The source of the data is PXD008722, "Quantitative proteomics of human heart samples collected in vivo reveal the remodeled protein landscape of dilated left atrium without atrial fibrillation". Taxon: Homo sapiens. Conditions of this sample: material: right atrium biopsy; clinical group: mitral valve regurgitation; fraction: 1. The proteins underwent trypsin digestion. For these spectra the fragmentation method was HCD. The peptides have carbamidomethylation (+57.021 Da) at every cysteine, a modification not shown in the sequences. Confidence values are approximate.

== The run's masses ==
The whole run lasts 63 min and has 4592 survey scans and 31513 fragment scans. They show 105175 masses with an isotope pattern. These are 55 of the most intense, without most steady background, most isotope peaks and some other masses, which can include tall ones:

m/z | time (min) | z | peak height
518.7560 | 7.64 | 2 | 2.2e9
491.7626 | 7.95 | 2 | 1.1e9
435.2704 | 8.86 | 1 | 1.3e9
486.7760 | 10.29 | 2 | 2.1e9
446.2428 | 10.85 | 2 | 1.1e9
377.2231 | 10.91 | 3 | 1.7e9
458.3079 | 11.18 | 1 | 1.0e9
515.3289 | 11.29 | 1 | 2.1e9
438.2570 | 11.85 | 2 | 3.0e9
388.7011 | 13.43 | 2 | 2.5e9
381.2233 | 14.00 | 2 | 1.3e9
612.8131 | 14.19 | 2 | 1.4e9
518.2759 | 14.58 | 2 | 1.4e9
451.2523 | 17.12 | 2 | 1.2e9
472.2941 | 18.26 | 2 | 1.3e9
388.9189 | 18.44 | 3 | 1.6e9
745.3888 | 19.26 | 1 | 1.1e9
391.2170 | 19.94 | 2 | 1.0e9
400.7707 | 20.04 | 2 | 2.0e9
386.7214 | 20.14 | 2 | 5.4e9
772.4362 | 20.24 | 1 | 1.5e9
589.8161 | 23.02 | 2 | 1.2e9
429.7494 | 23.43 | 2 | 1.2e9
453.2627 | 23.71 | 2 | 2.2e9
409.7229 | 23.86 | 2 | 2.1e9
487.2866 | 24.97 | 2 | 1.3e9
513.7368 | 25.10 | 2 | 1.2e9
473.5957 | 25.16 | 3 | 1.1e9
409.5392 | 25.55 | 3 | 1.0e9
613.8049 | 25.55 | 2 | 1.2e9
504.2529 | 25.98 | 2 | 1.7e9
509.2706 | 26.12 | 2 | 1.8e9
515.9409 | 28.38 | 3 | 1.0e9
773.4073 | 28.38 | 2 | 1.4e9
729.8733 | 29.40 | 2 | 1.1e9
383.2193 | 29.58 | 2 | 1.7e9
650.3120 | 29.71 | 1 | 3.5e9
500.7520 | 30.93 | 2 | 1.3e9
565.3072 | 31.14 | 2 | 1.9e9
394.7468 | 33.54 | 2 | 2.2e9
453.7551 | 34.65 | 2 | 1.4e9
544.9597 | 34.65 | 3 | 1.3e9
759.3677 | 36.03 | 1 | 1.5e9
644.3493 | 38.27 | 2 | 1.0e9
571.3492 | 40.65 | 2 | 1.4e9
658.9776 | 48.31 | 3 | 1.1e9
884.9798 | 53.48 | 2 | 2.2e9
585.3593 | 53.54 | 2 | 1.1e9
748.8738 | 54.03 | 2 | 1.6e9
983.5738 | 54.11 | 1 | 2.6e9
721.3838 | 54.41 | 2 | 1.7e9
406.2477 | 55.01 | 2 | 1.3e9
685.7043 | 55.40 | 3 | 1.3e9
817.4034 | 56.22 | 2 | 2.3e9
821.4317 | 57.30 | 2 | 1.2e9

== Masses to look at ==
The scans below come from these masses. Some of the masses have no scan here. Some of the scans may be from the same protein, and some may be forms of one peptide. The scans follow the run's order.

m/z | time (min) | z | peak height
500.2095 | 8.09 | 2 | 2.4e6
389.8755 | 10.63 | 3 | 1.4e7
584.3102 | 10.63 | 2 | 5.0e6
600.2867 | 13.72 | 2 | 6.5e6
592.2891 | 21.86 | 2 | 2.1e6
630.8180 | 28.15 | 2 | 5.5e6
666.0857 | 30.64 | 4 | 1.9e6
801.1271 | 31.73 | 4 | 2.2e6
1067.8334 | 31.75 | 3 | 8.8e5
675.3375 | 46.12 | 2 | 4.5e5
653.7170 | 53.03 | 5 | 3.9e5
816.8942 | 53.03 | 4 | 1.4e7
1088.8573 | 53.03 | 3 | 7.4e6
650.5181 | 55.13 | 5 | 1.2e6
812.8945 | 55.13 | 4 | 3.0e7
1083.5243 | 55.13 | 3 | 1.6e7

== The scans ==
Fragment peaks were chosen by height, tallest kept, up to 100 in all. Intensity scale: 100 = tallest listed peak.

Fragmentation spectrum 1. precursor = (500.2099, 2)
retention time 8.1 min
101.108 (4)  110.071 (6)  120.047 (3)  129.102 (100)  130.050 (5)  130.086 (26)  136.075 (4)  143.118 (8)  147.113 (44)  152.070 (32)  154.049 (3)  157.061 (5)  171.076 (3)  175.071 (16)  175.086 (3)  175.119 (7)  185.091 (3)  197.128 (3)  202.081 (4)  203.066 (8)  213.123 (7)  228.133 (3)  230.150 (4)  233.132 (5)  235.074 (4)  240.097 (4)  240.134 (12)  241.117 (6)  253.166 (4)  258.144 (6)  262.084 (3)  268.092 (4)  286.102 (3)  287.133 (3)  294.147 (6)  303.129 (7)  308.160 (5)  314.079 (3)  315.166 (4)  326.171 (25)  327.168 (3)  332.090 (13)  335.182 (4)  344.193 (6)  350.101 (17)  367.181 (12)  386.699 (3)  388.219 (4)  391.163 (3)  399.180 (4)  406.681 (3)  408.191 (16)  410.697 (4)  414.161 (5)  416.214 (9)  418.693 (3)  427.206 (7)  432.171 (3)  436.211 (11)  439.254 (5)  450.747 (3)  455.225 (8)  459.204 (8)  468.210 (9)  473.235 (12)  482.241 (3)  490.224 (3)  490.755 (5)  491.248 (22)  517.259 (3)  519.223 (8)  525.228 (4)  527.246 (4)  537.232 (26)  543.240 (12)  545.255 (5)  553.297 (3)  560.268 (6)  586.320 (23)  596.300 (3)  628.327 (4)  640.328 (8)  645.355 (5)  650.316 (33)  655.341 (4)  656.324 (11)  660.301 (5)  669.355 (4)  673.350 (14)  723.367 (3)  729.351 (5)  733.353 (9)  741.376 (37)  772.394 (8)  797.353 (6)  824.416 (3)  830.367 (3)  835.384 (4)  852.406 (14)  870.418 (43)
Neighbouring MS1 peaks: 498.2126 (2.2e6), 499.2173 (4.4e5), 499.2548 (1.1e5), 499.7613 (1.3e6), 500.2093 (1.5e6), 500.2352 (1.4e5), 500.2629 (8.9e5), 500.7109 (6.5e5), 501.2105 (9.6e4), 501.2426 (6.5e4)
Explained peaks:
- y1, 147.113
- y2, 294.147
- y3, 408.191
- y4, 537.232
- y5, 650.316
- y6, 797.353
- y6++, 399.180
- b2, 203.066
- b3, 350.101
- y1-H2O, 129.102
- y1-NH3, 130.086
- y2-CH4SO, 230.150
- y3-CH4SO, 344.193
- y3-NH3, 391.163
- y4-CH4SO, 473.235
- y4-H2O, 519.223
- y5-CH4SO, 586.320
- y6-CH4SO, 733.353
- y6-CH4SO++, 367.181
- b3-CH4SO, 286.102
- b3-H2O, 332.090
- a2, 175.071
- precursor-CH4SO++, 468.210
- imm. K, 101.108
Best hit: DSM(+15.99)IENM(+15.99)K [very strong]
Source protein: General vesicular transport factor p115 (USO1, O60763)

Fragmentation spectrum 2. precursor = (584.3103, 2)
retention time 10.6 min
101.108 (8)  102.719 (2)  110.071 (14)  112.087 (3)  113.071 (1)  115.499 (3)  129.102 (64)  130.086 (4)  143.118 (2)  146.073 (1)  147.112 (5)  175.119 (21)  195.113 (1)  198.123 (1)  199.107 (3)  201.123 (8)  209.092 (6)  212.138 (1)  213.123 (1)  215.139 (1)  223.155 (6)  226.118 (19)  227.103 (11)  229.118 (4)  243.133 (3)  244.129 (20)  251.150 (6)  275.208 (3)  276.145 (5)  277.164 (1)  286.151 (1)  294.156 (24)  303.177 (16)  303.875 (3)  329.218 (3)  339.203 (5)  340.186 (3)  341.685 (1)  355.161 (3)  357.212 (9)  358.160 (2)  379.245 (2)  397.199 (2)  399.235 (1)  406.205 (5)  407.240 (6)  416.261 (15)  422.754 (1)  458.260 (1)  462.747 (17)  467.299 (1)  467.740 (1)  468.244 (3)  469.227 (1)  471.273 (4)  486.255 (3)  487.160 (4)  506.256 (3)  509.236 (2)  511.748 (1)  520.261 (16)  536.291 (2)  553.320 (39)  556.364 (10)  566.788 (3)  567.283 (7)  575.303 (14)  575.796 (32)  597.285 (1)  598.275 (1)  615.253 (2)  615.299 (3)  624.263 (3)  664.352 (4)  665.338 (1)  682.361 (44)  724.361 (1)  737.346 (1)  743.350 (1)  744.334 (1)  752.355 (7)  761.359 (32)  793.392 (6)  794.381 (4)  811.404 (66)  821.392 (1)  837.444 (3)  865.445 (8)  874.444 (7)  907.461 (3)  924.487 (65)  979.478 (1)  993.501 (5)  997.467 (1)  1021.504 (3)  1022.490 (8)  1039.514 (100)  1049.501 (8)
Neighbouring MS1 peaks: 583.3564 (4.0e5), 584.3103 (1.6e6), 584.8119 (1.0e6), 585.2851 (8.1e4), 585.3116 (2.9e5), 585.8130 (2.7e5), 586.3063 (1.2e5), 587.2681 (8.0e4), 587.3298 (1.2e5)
Explained peaks:
- y1, 175.119
- y2, 303.177
- y3, 416.261
- y4, 553.320
- y4++, 277.164
- y5, 682.361
- y5++, 341.685
- y6, 811.404
- y6++, 406.205
- y7, 924.487
- y7++, 462.747
- y8, 1039.514
- y8++, 520.261
- b2, 244.129
- b3, 357.212
- b4, 486.255
- b5, 615.299
- b6, 752.355
- b7, 865.445
- b8, 993.501
- y2-NH3, 286.151
- y3-NH3, 399.235
- y4-NH3, 536.291
- y5-H2O, 664.352
- y5-NH3, 665.338
- y6-H2O, 793.392
- y6-NH3, 794.381
- y6-H2O++, 397.199
- y7-NH3, 907.461
- y8-H2O, 1021.504
- y8-NH3, 1022.490
- y8-NH3++, 511.748
- b2-H2O, 226.118
- b2-NH3, 227.103
- b3-H2O, 339.203
- b3-NH3, 340.186
- b4-H2O, 468.244
- b4-NH3, 469.227
- b5-H2O, 597.285
- b5-NH3, 598.275
- a1, 101.108
- a3, 329.218
- a4, 458.260
- a6, 724.361
- a7, 837.444
- precursor-H2O++, 575.303
- precursor-NH3++, 575.796
- int. DI-CO, 201.123
- int. IE-CO, 215.139
- int. HL-CO, 223.155
- int. DI, 229.118
- int. IE, 243.133
- int. HL, 251.150
- int. DIE, 358.160
- int. IEEH, 509.236
- imm. H, 110.071
- imm. R-NH3, 112.087
Best hit: KDIEEHLQR [very strong]
Source protein: E3 ubiquitin-protein ligase CHIP (STUB1, Q9UNE7)

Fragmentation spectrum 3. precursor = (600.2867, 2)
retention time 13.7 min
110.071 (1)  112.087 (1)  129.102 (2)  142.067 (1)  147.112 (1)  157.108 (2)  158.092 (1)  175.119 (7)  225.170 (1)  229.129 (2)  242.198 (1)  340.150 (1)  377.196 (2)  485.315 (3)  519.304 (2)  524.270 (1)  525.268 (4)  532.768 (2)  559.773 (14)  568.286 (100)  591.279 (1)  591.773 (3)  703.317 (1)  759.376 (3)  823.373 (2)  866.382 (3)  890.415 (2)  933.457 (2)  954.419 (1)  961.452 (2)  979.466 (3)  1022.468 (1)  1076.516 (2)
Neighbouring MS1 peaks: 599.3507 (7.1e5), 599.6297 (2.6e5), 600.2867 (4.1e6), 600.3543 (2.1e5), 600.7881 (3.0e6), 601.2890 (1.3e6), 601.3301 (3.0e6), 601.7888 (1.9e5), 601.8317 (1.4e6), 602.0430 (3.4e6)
Explained peaks:
- y1, 175.119
- y3, 377.196
- b6, 823.373
- b7, 954.419
- y1-H2O, 157.108
- y1-NH3, 158.092
- y2-NH3, 229.129
- y6-CH4SO, 703.317
- y7-CH4SO, 866.382
- y8-CH4SO, 979.466
- b6-CH4SO, 759.376
- b7-CH4SO, 890.415
- b8-CH4SO, 961.452
- a2, 242.198
- precursor-CH4SO++, 568.286
- precursor-H2O++, 591.279
- precursor-NH3++, 591.773
- imm. R-NH3, 112.087
Best hit: RIYNM(+15.99)EMAR [strong]
Source protein: Small ribosomal subunit protein bS21m (MRPS21, P82921)

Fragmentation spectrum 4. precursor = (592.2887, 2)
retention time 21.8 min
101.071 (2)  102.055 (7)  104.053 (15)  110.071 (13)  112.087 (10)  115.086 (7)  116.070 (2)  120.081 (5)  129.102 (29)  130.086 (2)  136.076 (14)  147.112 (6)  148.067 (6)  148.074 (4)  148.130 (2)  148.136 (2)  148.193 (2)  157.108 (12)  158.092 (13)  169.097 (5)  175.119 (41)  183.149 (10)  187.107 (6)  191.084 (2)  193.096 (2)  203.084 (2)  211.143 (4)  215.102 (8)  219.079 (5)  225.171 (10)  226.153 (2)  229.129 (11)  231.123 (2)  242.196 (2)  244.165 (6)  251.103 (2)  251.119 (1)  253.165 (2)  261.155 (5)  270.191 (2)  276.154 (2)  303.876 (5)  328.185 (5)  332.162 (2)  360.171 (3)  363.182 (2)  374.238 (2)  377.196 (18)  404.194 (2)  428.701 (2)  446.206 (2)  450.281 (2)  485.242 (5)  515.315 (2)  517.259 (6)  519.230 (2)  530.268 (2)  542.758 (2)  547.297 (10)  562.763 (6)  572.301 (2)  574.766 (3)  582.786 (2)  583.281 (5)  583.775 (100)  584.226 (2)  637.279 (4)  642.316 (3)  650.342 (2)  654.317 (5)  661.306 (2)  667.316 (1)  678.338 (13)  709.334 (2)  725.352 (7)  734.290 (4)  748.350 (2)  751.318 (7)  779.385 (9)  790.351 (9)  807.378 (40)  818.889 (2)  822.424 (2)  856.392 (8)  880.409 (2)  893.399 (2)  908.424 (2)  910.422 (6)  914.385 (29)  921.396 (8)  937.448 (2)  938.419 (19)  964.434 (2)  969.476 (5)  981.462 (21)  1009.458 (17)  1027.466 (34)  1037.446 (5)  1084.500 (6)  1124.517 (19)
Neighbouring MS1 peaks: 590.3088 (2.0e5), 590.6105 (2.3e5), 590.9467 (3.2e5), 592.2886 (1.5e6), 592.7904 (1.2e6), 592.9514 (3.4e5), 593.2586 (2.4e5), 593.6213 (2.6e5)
Compared with scan 3, this peptide measures about 16.00 Da lighter. The peaks in common include that scan's y1 and y3. Moved by the same mass: that scan's b6 to 807.378, b7 to 938.419.
Explained peaks:
- y1, 175.119
- y3, 377.196
- y5, 637.279
- y6, 751.318
- y7, 914.385
- y8, 1027.466
- b2, 270.191
- b4, 547.297
- b5, 678.338
- b6, 807.378
- b6++, 404.194
- b7, 938.419
- b8, 1009.458
- y1-H2O, 157.108
- y1-NH3, 158.092
- y2-NH3, 229.129
- y3-NH3, 360.171
- y6-NH3, 734.290
- b2-NH3, 253.165
- b4-NH3, 530.268
- b5-NH3, 661.306
- b6-NH3, 790.351
- b7-NH3, 921.396
- a2, 242.196
- a5, 650.342
- a6, 779.385
- a7, 910.422
- a8, 981.462
- precursor-H2O++, 583.281
- precursor-NH3++, 583.775
- int. MA, 203.084
- imm. E, 102.055
- imm. M, 104.053
- imm. R-NH3, 112.087
- imm. Y, 136.076
Best hit: RIYNMEMAR [very strong]
Source protein: Small ribosomal subunit protein bS21m (MRPS21, P82921)

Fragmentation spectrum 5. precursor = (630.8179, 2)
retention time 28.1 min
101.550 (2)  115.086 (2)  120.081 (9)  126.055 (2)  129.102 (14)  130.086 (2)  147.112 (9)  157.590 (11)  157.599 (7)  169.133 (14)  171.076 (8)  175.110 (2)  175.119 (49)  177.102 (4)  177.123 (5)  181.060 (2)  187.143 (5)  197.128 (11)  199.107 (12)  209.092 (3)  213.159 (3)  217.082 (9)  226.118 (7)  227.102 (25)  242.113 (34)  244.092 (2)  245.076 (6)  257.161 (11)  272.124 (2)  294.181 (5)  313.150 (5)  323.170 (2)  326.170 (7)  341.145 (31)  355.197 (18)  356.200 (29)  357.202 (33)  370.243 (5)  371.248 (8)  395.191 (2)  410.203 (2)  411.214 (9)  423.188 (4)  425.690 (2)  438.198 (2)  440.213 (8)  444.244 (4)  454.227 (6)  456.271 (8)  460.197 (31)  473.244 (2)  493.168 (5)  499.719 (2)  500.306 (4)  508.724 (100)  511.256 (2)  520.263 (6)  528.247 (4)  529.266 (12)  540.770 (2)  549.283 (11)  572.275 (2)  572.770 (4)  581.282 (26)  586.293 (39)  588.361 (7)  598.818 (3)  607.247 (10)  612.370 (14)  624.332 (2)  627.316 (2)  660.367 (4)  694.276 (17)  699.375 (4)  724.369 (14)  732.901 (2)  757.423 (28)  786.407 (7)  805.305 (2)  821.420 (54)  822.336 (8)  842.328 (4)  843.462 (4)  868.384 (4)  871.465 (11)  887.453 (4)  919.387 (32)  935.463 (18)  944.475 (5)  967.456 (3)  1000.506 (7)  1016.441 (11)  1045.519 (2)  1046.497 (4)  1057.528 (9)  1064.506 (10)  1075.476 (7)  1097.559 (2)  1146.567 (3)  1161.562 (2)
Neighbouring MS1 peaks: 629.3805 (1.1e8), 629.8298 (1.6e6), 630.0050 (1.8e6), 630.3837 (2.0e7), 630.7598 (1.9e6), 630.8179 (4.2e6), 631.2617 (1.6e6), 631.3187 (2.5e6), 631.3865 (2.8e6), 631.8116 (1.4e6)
Explained peaks:
- y1, 147.112
- y2, 294.181
- y5, 627.316
- y6, 724.369
- y7, 821.420
- y7++, 411.214
- y8, 935.463
- y9, 1064.506
- y10, 1161.562
- y10++, 581.282
- b2, 197.128
- b3, 326.170
- b4, 440.213
- b8, 868.384
- b9, 967.456
- y1-H2O, 129.102
- y1-NH3, 130.086
- y6-CH4SO, 660.367
- y7-CH4SO, 757.423
- y8-CH4SO, 871.465
- y9-CH4SO, 1000.506
- y9-H2O, 1046.497
- y10-CH4SO, 1097.559
- y10-CH4SO++, 549.283
- y10-H2O++, 572.275
- y10-NH3++, 572.770
- b4-NH3, 423.188
- a2, 169.133
- precursor-CH4SO++, 598.818
- int. PEN, 341.145
- int. PENP, 438.198
- int. PPSM(+15.99)V, 528.247
- imm. F, 120.081
Best hit: VPENPPSM(+15.99)VFK [very strong]
Source protein: Transgelin (TAGLN, Q01995)

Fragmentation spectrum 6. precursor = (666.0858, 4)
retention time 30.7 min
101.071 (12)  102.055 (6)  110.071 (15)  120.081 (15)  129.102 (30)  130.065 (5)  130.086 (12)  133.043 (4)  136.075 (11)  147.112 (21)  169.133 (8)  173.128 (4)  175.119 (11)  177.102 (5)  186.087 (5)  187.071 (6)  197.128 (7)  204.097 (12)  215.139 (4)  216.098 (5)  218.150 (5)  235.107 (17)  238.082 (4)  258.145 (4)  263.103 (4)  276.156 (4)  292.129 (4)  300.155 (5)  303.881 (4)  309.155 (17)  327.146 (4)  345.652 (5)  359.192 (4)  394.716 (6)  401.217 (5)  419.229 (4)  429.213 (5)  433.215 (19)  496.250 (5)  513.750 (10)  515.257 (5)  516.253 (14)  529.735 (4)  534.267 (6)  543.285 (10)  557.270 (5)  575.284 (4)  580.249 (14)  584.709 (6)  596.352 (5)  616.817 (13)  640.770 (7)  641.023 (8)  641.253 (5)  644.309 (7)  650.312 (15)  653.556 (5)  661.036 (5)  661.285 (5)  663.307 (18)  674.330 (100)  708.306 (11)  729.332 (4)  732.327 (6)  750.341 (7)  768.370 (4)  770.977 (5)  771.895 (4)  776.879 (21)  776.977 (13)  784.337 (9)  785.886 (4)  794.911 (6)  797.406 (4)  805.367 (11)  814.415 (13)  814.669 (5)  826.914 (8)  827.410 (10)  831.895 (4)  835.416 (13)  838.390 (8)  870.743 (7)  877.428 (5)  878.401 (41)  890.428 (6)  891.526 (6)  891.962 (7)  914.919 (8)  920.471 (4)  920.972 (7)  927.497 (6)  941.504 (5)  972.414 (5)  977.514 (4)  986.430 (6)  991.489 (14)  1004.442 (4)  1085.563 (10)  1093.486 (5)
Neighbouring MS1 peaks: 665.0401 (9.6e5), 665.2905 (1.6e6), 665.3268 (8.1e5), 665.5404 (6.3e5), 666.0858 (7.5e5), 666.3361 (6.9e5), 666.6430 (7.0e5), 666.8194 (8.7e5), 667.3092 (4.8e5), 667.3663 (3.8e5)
Explained peaks:
- y1, 175.119
- y5, 580.249
- y6, 708.306
- b3, 433.215
- b4, 534.267
- b5, 663.307
- b6, 750.341
- b7, 878.401
- b8, 991.489
- b8++, 496.250
- b13++, 785.886
- b14++, 835.416
- b15++, 891.962
- b16++, 920.471
- y6-H2O++, 345.652
- y8-CH4SO, 814.415
- y9-CH4SO, 927.497
- b4-H2O, 516.253
- b6-H2O, 732.327
- b11-H2O++, 644.309
- b13-H2O++, 776.879
- b14-NH3++, 826.914
- imm. Q, 101.071
- imm. E, 102.055
- imm. H, 110.071
- imm. F, 120.081
- b14-NH3++ isotope, 827.410
- b16++ isotope, 920.972
Best hit: REFTESQLQEGKHVIGLQM(+15.99)GSNR with an M+1 precursor [very strong]
Source protein: Transgelin (TAGLN, Q01995)

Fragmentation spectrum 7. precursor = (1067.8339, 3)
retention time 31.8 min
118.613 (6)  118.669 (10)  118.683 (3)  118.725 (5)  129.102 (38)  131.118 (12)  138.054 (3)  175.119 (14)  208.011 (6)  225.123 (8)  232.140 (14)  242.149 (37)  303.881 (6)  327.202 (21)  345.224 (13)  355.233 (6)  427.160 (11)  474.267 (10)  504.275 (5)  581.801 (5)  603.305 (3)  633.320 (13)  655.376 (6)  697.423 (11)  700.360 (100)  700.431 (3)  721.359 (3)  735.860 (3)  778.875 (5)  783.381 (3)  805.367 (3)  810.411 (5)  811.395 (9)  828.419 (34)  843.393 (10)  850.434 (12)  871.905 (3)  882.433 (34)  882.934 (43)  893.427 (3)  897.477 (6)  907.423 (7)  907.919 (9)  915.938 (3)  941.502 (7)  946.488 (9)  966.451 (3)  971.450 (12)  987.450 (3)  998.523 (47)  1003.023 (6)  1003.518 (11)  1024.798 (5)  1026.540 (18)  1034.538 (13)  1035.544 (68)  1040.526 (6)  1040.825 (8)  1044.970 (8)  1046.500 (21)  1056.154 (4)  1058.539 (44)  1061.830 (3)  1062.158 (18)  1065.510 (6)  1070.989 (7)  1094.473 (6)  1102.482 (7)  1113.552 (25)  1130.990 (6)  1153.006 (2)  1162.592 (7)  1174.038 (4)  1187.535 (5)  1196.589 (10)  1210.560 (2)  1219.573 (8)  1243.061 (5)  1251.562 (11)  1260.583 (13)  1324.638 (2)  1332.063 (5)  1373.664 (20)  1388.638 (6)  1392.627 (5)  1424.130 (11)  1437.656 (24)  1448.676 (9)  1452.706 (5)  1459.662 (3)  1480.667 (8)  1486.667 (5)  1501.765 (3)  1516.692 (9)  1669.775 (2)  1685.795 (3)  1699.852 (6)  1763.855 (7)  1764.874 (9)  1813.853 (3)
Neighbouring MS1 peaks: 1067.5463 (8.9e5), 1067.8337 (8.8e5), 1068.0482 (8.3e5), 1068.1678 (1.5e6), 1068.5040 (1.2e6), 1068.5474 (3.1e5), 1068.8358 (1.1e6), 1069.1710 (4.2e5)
Explained peaks:
- y1, 175.119
- y2, 232.140
- y3, 345.224
- y4, 474.267
- y5, 603.305
- y6, 700.360
- y7, 828.419
- y8, 941.502
- y9, 998.523
- y10, 1113.552
- y11, 1260.583
- y12, 1388.638
- y14, 1516.692
- y21++, 1153.006
- y26++, 1424.130
- y27++, 1480.667
- y27+++, 987.450
- b2, 242.149
- b3, 355.233
- b6, 655.376
- b8, 897.477
- b9, 1034.538
- b10, 1162.592
- b10++, 581.801
- b14++, 778.875
- b15, 1685.795
- b15++, 843.393
- b16++, 871.905
- b17, 1813.853
- b17++, 907.423
- b18++, 971.450
- b19++, 1044.970
- b20++, 1102.482
- b21++, 1130.990
- b22++, 1187.535
- b23++, 1251.562
- y7-H2O, 810.411
- y7-NH3, 811.395
- y11-CH4SO, 1196.589
- y12-CH4SO, 1324.638
- y14-CH4SO, 1452.706
- y27-CH4SO++, 1448.676
- b2-NH3, 225.123
- b23-NH3++, 1243.061
- precursor-CH4SO+++, 1046.500
- precursor-H2O+++, 1061.830
- precursor-NH3+++, 1062.158
- b17++ isotope, 907.919
Best hit: IQLGKDNQHQGSYSEGAQM(+15.99)N(+0.98)GIQPEEIGR [very strong]
Source protein: General vesicular transport factor p115 (USO1, O60763)

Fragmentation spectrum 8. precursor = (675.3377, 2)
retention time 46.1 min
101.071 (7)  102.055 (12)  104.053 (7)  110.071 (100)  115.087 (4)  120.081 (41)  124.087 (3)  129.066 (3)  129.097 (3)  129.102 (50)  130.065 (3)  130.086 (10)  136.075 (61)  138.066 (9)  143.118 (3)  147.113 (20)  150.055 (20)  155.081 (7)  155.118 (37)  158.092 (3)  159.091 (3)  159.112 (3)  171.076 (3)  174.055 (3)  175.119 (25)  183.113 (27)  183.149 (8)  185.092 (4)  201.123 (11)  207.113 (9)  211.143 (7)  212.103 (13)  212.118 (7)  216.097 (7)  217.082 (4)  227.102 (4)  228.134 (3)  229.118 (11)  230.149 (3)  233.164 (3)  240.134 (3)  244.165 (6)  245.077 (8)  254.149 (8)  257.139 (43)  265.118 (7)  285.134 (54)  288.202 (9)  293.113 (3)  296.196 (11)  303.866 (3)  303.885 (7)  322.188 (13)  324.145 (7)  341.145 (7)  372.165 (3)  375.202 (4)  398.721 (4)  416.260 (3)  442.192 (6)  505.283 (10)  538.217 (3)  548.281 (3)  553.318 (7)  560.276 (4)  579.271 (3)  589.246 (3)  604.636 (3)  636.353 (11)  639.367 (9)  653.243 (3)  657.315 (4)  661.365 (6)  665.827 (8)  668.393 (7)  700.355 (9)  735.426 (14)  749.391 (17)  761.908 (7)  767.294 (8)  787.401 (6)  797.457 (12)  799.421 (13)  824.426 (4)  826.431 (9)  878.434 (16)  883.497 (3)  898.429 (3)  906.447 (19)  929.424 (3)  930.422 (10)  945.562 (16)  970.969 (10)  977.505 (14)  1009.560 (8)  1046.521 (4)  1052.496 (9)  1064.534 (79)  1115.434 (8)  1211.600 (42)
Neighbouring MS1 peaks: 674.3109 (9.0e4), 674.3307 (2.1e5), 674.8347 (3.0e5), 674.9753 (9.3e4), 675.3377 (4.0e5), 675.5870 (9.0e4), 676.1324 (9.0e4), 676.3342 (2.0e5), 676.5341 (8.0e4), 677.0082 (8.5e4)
Explained peaks: no assignments
Best hit: unknown

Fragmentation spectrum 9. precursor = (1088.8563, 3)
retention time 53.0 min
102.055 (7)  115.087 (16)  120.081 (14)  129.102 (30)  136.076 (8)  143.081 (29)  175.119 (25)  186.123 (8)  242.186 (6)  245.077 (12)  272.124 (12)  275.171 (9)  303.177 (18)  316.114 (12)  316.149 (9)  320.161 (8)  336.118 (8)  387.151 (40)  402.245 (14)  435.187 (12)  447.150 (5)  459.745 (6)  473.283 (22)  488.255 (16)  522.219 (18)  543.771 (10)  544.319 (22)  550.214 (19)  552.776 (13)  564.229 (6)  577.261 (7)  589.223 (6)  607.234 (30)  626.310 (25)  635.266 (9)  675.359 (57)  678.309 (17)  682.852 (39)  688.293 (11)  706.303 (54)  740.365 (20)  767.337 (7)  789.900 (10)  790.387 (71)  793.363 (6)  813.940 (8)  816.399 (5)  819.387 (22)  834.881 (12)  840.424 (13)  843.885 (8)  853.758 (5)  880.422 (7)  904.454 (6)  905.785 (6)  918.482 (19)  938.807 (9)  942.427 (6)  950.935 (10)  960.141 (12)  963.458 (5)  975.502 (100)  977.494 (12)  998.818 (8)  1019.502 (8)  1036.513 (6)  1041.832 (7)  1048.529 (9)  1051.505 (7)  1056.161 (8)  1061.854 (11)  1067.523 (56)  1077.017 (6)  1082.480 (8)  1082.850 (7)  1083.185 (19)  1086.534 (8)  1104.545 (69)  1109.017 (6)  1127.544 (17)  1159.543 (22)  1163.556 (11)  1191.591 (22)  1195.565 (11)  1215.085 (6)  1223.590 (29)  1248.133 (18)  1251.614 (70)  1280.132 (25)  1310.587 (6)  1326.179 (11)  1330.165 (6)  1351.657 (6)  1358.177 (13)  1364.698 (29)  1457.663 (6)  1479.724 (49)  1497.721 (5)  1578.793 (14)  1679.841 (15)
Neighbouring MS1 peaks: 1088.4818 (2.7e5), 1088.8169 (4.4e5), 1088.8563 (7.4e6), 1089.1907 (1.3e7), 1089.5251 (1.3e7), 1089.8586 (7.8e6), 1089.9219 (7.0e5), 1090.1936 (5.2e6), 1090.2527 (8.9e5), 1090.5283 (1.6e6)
Explained peaks:
- y1, 175.119
- y2, 303.177
- y3, 402.245
- y4, 473.283
- y5, 544.319
- y6, 675.359
- y7, 790.387
- y8, 918.482
- y8++, 459.745
- y9, 975.502
- y9++, 488.255
- y10, 1104.545
- y10++, 552.776
- y11, 1251.614
- y11++, 626.310
- y12, 1364.698
- y12++, 682.852
- y13, 1479.724
- y13++, 740.365
- y14, 1578.793
- y14++, 789.900
- y15, 1679.841
- y15++, 840.424
- y16++, 904.454
- y18++, 1051.505
- y19++, 1109.017
- y20++, 1159.543
- y21++, 1223.590
- y22++, 1280.132
- y24++, 1358.177
- b2, 143.081
- b3, 272.124
- b4, 387.151
- b5, 550.214
- b6, 607.234
- b7, 706.303
- b8, 819.387
- b10, 1048.529
- b11, 1163.556
- b12, 1310.587
- b13, 1457.663
- b14++, 793.363
- b15++, 843.885
- b17++, 950.935
- y10-H2O, 1086.534
- y10-H2O++, 543.771
- y18-CH4SO++, 1019.502
- y19-CH4SO++, 1077.017
- y20-CH4SO++, 1127.544
- y21-CH4SO++, 1191.591
- y21-NH3++, 1215.085
- y22-CH4SO++, 1248.133
- y24-CH4SO++, 1326.179
- b6-H2O, 589.223
- b7-H2O, 688.293
- b15-H2O++, 834.881
- b17-NH3++, 942.427
- a2, 115.087
- a5, 522.219
- a7, 678.309
- precursor-CH4SO+++, 1067.523
- precursor-H2O+++, 1082.850
- precursor-NH3+++, 1083.185
- int. GK, 186.123
- int. IK, 242.186
- int. ED, 245.077
- int. AED, 316.114
- int. TVD, 316.149
- int. YGV, 320.161
- int. DYG, 336.118
- int. DYGV, 435.187
- imm. E, 102.055
- imm. F, 120.081
- imm. Y, 136.076
Best hit: AAEDYGVIKTDM(+15.99)FQTVDLFEGKDMAAVQR [very strong]
Source protein: Transgelin (TAGLN, Q01995)

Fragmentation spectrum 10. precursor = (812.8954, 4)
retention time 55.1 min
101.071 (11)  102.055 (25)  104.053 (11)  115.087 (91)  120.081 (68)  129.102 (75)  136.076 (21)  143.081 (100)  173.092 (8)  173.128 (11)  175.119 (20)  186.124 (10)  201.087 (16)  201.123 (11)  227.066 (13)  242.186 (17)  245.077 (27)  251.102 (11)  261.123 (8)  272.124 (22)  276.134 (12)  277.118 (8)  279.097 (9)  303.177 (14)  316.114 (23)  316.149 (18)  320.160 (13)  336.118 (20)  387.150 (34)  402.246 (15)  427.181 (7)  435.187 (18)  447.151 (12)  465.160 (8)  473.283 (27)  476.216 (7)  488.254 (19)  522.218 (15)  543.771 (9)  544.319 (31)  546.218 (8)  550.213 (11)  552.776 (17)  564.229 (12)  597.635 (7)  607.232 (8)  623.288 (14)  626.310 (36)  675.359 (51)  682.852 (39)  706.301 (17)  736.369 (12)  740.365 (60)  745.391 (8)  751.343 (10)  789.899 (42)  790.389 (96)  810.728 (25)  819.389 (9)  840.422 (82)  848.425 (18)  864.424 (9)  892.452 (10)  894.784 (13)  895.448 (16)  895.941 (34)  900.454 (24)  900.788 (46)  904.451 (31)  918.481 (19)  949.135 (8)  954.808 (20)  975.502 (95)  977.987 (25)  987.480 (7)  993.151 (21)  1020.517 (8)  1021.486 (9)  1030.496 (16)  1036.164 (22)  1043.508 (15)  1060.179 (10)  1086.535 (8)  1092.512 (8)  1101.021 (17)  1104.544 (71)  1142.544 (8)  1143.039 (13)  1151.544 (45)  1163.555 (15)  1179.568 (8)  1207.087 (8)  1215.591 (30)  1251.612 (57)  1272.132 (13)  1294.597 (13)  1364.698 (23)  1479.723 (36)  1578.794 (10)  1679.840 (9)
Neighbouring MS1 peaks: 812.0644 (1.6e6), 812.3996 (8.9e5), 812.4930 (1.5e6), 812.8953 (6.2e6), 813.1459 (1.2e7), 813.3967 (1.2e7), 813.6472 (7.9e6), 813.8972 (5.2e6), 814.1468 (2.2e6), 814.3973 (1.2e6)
Against scan 9, the neutral mass is about 15.99 Da lighter. Shared peaks include that scan's y12++, y13, y13++, y14, y14++, y15, y15++ and y16++. Shifted by that mass, divided by the ion's charge: that scan's b12 to 1294.597, y18++ to 1043.508, y19++ to 1101.021, y20++ to 1151.544, y21++ to 1215.591.
Explained peaks:
- y1, 175.119
- y2, 303.177
- y3, 402.246
- y4, 473.283
- y5, 544.319
- y6, 675.359
- y7, 790.389
- y8, 918.481
- y9, 975.502
- y9++, 488.254
- y10, 1104.544
- y10++, 552.776
- y11, 1251.612
- y11++, 626.310
- y12, 1364.698
- y12++, 682.852
- y13, 1479.723
- y13++, 740.365
- y14, 1578.794
- y14++, 789.899
- y15, 1679.840
- y15++, 840.422
- y16++, 904.451
- y17++, 977.987
- y18++, 1043.508
- y19++, 1101.021
- y20++, 1151.544
- y21++, 1215.591
- y21+++, 810.728
- y22++, 1272.132
- y22+++, 848.425
- y24+++, 900.454
- y25+++, 954.808
- y26+++, 993.151
- y27+++, 1036.164
- b2, 143.081
- b3, 272.124
- b4, 387.150
- b5, 550.213
- b6, 607.232
- b7, 706.301
- b8, 819.389
- b11, 1163.555
- b12, 1294.597
- y10-H2O, 1086.535
- y10-H2O++, 543.771
- y16-H2O++, 895.448
- y16-NH3++, 895.941
- y19-NH3++, 1092.512
- y20-H2O++, 1142.544
- y20-NH3++, 1143.039
- y21-NH3++, 1207.087
- a2, 115.087
- a5, 522.218
- int. AE-CO, 173.092
- int. TV-CO, 173.128
- int. GK, 186.124
- int. AE, 201.087
- int. TV, 201.123
- int. ED-H2O, 227.066
- int. IK, 242.186
- int. ED, 245.077
- int. DY-CO, 251.102
- int. FQ, 276.134
- int. FE, 277.118
- int. DY, 279.097
- int. AED, 316.114
- int. TVD, 316.149
- int. YGV, 320.160
- int. DYG, 336.118
- int. DYGV, 435.187
- int. EDYG, 465.160
- int. KTDM, 476.216
- imm. Q, 101.071
- imm. E, 102.055
- imm. M, 104.053
- imm. F, 120.081
- imm. Y, 136.076
- y24+++ isotope, 900.788
Best hit: AAEDYGVIKTDMFQTVDLFEGKDMAAVQR [very strong]
Source protein: Transgelin (TAGLN, Q01995)

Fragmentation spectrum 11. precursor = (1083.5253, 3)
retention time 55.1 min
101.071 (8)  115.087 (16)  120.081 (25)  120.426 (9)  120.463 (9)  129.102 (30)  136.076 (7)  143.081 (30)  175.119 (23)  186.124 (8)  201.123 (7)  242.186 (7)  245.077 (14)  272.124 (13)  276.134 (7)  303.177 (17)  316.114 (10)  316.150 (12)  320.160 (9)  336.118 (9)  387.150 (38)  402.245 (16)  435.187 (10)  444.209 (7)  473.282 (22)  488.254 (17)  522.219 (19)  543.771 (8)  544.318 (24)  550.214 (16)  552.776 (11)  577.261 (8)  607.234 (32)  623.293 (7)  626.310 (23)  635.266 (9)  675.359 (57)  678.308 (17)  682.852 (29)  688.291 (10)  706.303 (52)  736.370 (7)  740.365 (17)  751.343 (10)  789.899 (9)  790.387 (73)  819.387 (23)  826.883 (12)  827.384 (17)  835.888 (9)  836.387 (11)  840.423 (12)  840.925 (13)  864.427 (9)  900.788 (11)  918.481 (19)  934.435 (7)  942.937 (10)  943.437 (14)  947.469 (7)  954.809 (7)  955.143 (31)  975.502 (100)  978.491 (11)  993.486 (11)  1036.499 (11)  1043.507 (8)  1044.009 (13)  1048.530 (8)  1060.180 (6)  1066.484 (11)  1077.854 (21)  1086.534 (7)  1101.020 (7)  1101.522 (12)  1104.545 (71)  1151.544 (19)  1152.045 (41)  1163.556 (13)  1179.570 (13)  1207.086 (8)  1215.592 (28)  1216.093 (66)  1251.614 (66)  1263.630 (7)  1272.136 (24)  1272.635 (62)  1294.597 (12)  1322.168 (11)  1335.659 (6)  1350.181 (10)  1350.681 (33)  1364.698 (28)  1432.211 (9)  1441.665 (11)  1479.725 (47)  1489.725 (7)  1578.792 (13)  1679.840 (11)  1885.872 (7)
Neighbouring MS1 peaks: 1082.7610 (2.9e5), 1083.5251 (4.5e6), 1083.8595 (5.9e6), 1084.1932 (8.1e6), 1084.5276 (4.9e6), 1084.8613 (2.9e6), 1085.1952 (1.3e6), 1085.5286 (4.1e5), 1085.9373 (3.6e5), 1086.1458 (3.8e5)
Same neutral mass as scan 10, in a different charge state and at about the same time. Shared peaks include scan 10's y14++, y15, y15++, y18++, y19++, y20++, y21++ and y22++.
Explained peaks:
- y1, 175.119
- y2, 303.177
- y3, 402.245
- y4, 473.282
- y5, 544.318
- y6, 675.359
- y7, 790.387
- y8, 918.481
- y9, 975.502
- y9++, 488.254
- y10, 1104.545
- y10++, 552.776
- y11, 1251.614
- y11++, 626.310
- y12, 1364.698
- y12++, 682.852
- y13, 1479.725
- y13++, 740.365
- y14, 1578.792
- y14++, 789.899
- y15, 1679.840
- y15++, 840.423
- y18++, 1043.507
- y19++, 1101.020
- y20++, 1151.544
- y21++, 1215.592
- y22++, 1272.136
- y24++, 1350.181
- b2, 143.081
- b3, 272.124
- b4, 387.150
- b5, 550.214
- b6, 607.234
- b7, 706.303
- b8, 819.387
- b10, 1048.530
- b11, 1163.556
- b12, 1294.597
- b13, 1441.665
- b15++, 835.888
- b17++, 942.937
- y10-H2O, 1086.534
- y10-H2O++, 543.771
- y21-NH3++, 1207.086
- y22-NH3++, 1263.630
- b7-H2O, 688.291
- b15-H2O++, 826.883
- a2, 115.087
- a5, 522.219
- a7, 678.308
- precursor-NH3+++, 1077.854
- int. GK, 186.124
- int. TV, 201.123
- int. IK, 242.186
- int. ED, 245.077
- int. FQ, 276.134
- int. AED, 316.114
- int. TVD, 316.150
- int. YGV, 320.160
- int. DYG, 336.118
- int. DYGV, 435.187
- int. QTVD, 444.209
- imm. Q, 101.071
- imm. F, 120.081
- imm. Y, 136.076
- b15-H2O++ isotope, 827.384
- b15++ isotope, 836.387
- y15++ isotope, 840.925
- b17++ isotope, 943.437
- y18++ isotope, 1044.009
- y19++ isotope, 1101.522
- y20++ isotope, 1152.045
- y21++ isotope, 1216.093
- y22++ isotope, 1272.635
Best hit: AAEDYGVIKTDMFQTVDLFEGKDMAAVQR [very strong]
Source protein: Transgelin (TAGLN, Q01995)

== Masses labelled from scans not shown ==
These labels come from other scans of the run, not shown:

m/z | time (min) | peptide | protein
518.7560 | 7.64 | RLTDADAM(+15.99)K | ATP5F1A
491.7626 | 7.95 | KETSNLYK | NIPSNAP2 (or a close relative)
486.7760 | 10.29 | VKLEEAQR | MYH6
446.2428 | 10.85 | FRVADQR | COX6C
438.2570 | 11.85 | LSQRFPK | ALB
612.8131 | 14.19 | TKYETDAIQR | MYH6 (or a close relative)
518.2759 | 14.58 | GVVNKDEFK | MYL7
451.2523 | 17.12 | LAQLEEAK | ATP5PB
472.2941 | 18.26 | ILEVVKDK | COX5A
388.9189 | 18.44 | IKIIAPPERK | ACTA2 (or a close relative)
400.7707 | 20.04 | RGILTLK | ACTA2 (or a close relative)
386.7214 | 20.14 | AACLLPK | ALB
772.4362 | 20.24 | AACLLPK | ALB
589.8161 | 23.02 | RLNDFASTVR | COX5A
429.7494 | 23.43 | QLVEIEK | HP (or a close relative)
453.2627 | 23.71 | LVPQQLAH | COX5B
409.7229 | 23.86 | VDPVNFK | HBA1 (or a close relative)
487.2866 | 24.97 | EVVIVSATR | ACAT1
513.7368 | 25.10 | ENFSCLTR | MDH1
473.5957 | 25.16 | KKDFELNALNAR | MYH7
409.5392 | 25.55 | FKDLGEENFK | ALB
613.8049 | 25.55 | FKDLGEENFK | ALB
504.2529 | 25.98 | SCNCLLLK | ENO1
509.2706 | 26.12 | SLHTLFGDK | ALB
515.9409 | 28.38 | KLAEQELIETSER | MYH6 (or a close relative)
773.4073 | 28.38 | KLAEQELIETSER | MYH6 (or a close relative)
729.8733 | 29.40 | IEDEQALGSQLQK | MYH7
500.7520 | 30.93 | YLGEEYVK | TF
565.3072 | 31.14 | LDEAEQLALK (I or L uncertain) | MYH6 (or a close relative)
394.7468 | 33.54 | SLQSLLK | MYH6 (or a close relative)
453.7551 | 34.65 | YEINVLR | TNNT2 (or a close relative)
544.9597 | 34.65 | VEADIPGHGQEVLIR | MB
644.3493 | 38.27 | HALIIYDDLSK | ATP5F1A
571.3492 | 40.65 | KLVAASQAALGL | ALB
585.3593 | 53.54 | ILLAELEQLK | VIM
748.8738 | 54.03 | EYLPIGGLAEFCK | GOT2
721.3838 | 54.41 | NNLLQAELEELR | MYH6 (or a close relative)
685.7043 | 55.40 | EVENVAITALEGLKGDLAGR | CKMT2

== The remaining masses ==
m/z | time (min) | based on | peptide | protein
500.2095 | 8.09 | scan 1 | DSM(+15.99)IENM(+15.99)K | USO1
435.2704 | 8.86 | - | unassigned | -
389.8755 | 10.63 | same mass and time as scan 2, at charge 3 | KDIEEHLQR | STUB1
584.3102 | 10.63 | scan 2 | KDIEEHLQR | STUB1
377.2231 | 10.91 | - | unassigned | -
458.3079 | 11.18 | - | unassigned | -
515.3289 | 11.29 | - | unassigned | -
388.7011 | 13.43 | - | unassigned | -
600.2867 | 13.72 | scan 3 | RIYNM(+15.99)EMAR | MRPS21
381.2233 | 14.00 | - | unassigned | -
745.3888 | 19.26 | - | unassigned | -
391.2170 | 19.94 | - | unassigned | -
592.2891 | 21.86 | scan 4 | RIYNMEMAR | MRPS21
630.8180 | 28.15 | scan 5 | VPENPPSM(+15.99)VFK | TAGLN
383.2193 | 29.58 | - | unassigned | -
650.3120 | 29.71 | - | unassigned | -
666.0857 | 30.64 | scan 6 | REFTESQLQEGKHVIGLQM(+15.99)GSNR with an M+1 precursor | TAGLN
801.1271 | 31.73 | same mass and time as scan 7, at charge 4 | IQLGKDNQHQGSYSEGAQM(+15.99)N(+0.98)GIQPEEIGR | USO1
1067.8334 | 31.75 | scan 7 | IQLGKDNQHQGSYSEGAQM(+15.99)N(+0.98)GIQPEEIGR | USO1
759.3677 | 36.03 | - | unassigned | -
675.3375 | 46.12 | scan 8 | unassigned | -
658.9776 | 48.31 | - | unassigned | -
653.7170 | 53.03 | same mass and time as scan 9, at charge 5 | AAEDYGVIKTDM(+15.99)FQTVDLFEGKDMAAVQR | TAGLN
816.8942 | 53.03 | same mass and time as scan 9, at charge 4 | AAEDYGVIKTDM(+15.99)FQTVDLFEGKDMAAVQR | TAGLN
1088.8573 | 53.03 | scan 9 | AAEDYGVIKTDM(+15.99)FQTVDLFEGKDMAAVQR | TAGLN
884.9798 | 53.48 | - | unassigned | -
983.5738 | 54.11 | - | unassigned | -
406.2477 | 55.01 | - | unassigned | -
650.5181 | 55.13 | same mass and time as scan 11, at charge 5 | AAEDYGVIKTDMFQTVDLFEGKDMAAVQR | TAGLN
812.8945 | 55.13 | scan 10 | AAEDYGVIKTDMFQTVDLFEGKDMAAVQR | TAGLN
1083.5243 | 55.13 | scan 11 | AAEDYGVIKTDMFQTVDLFEGKDMAAVQR | TAGLN
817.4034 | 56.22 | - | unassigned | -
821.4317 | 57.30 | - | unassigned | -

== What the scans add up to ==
- Scans 1 and 7: 2 peptides of General vesicular transport factor p115 (USO1, O60763). These scans cover residues 706-734 and 757-764 of its 962 residues.
- Scans 5, 6, 9, 10 and 11: 3 peptides of Transgelin (TAGLN, Q01995). These scans cover residues 79-89, 100-128 and 161-183 of its 201 residues.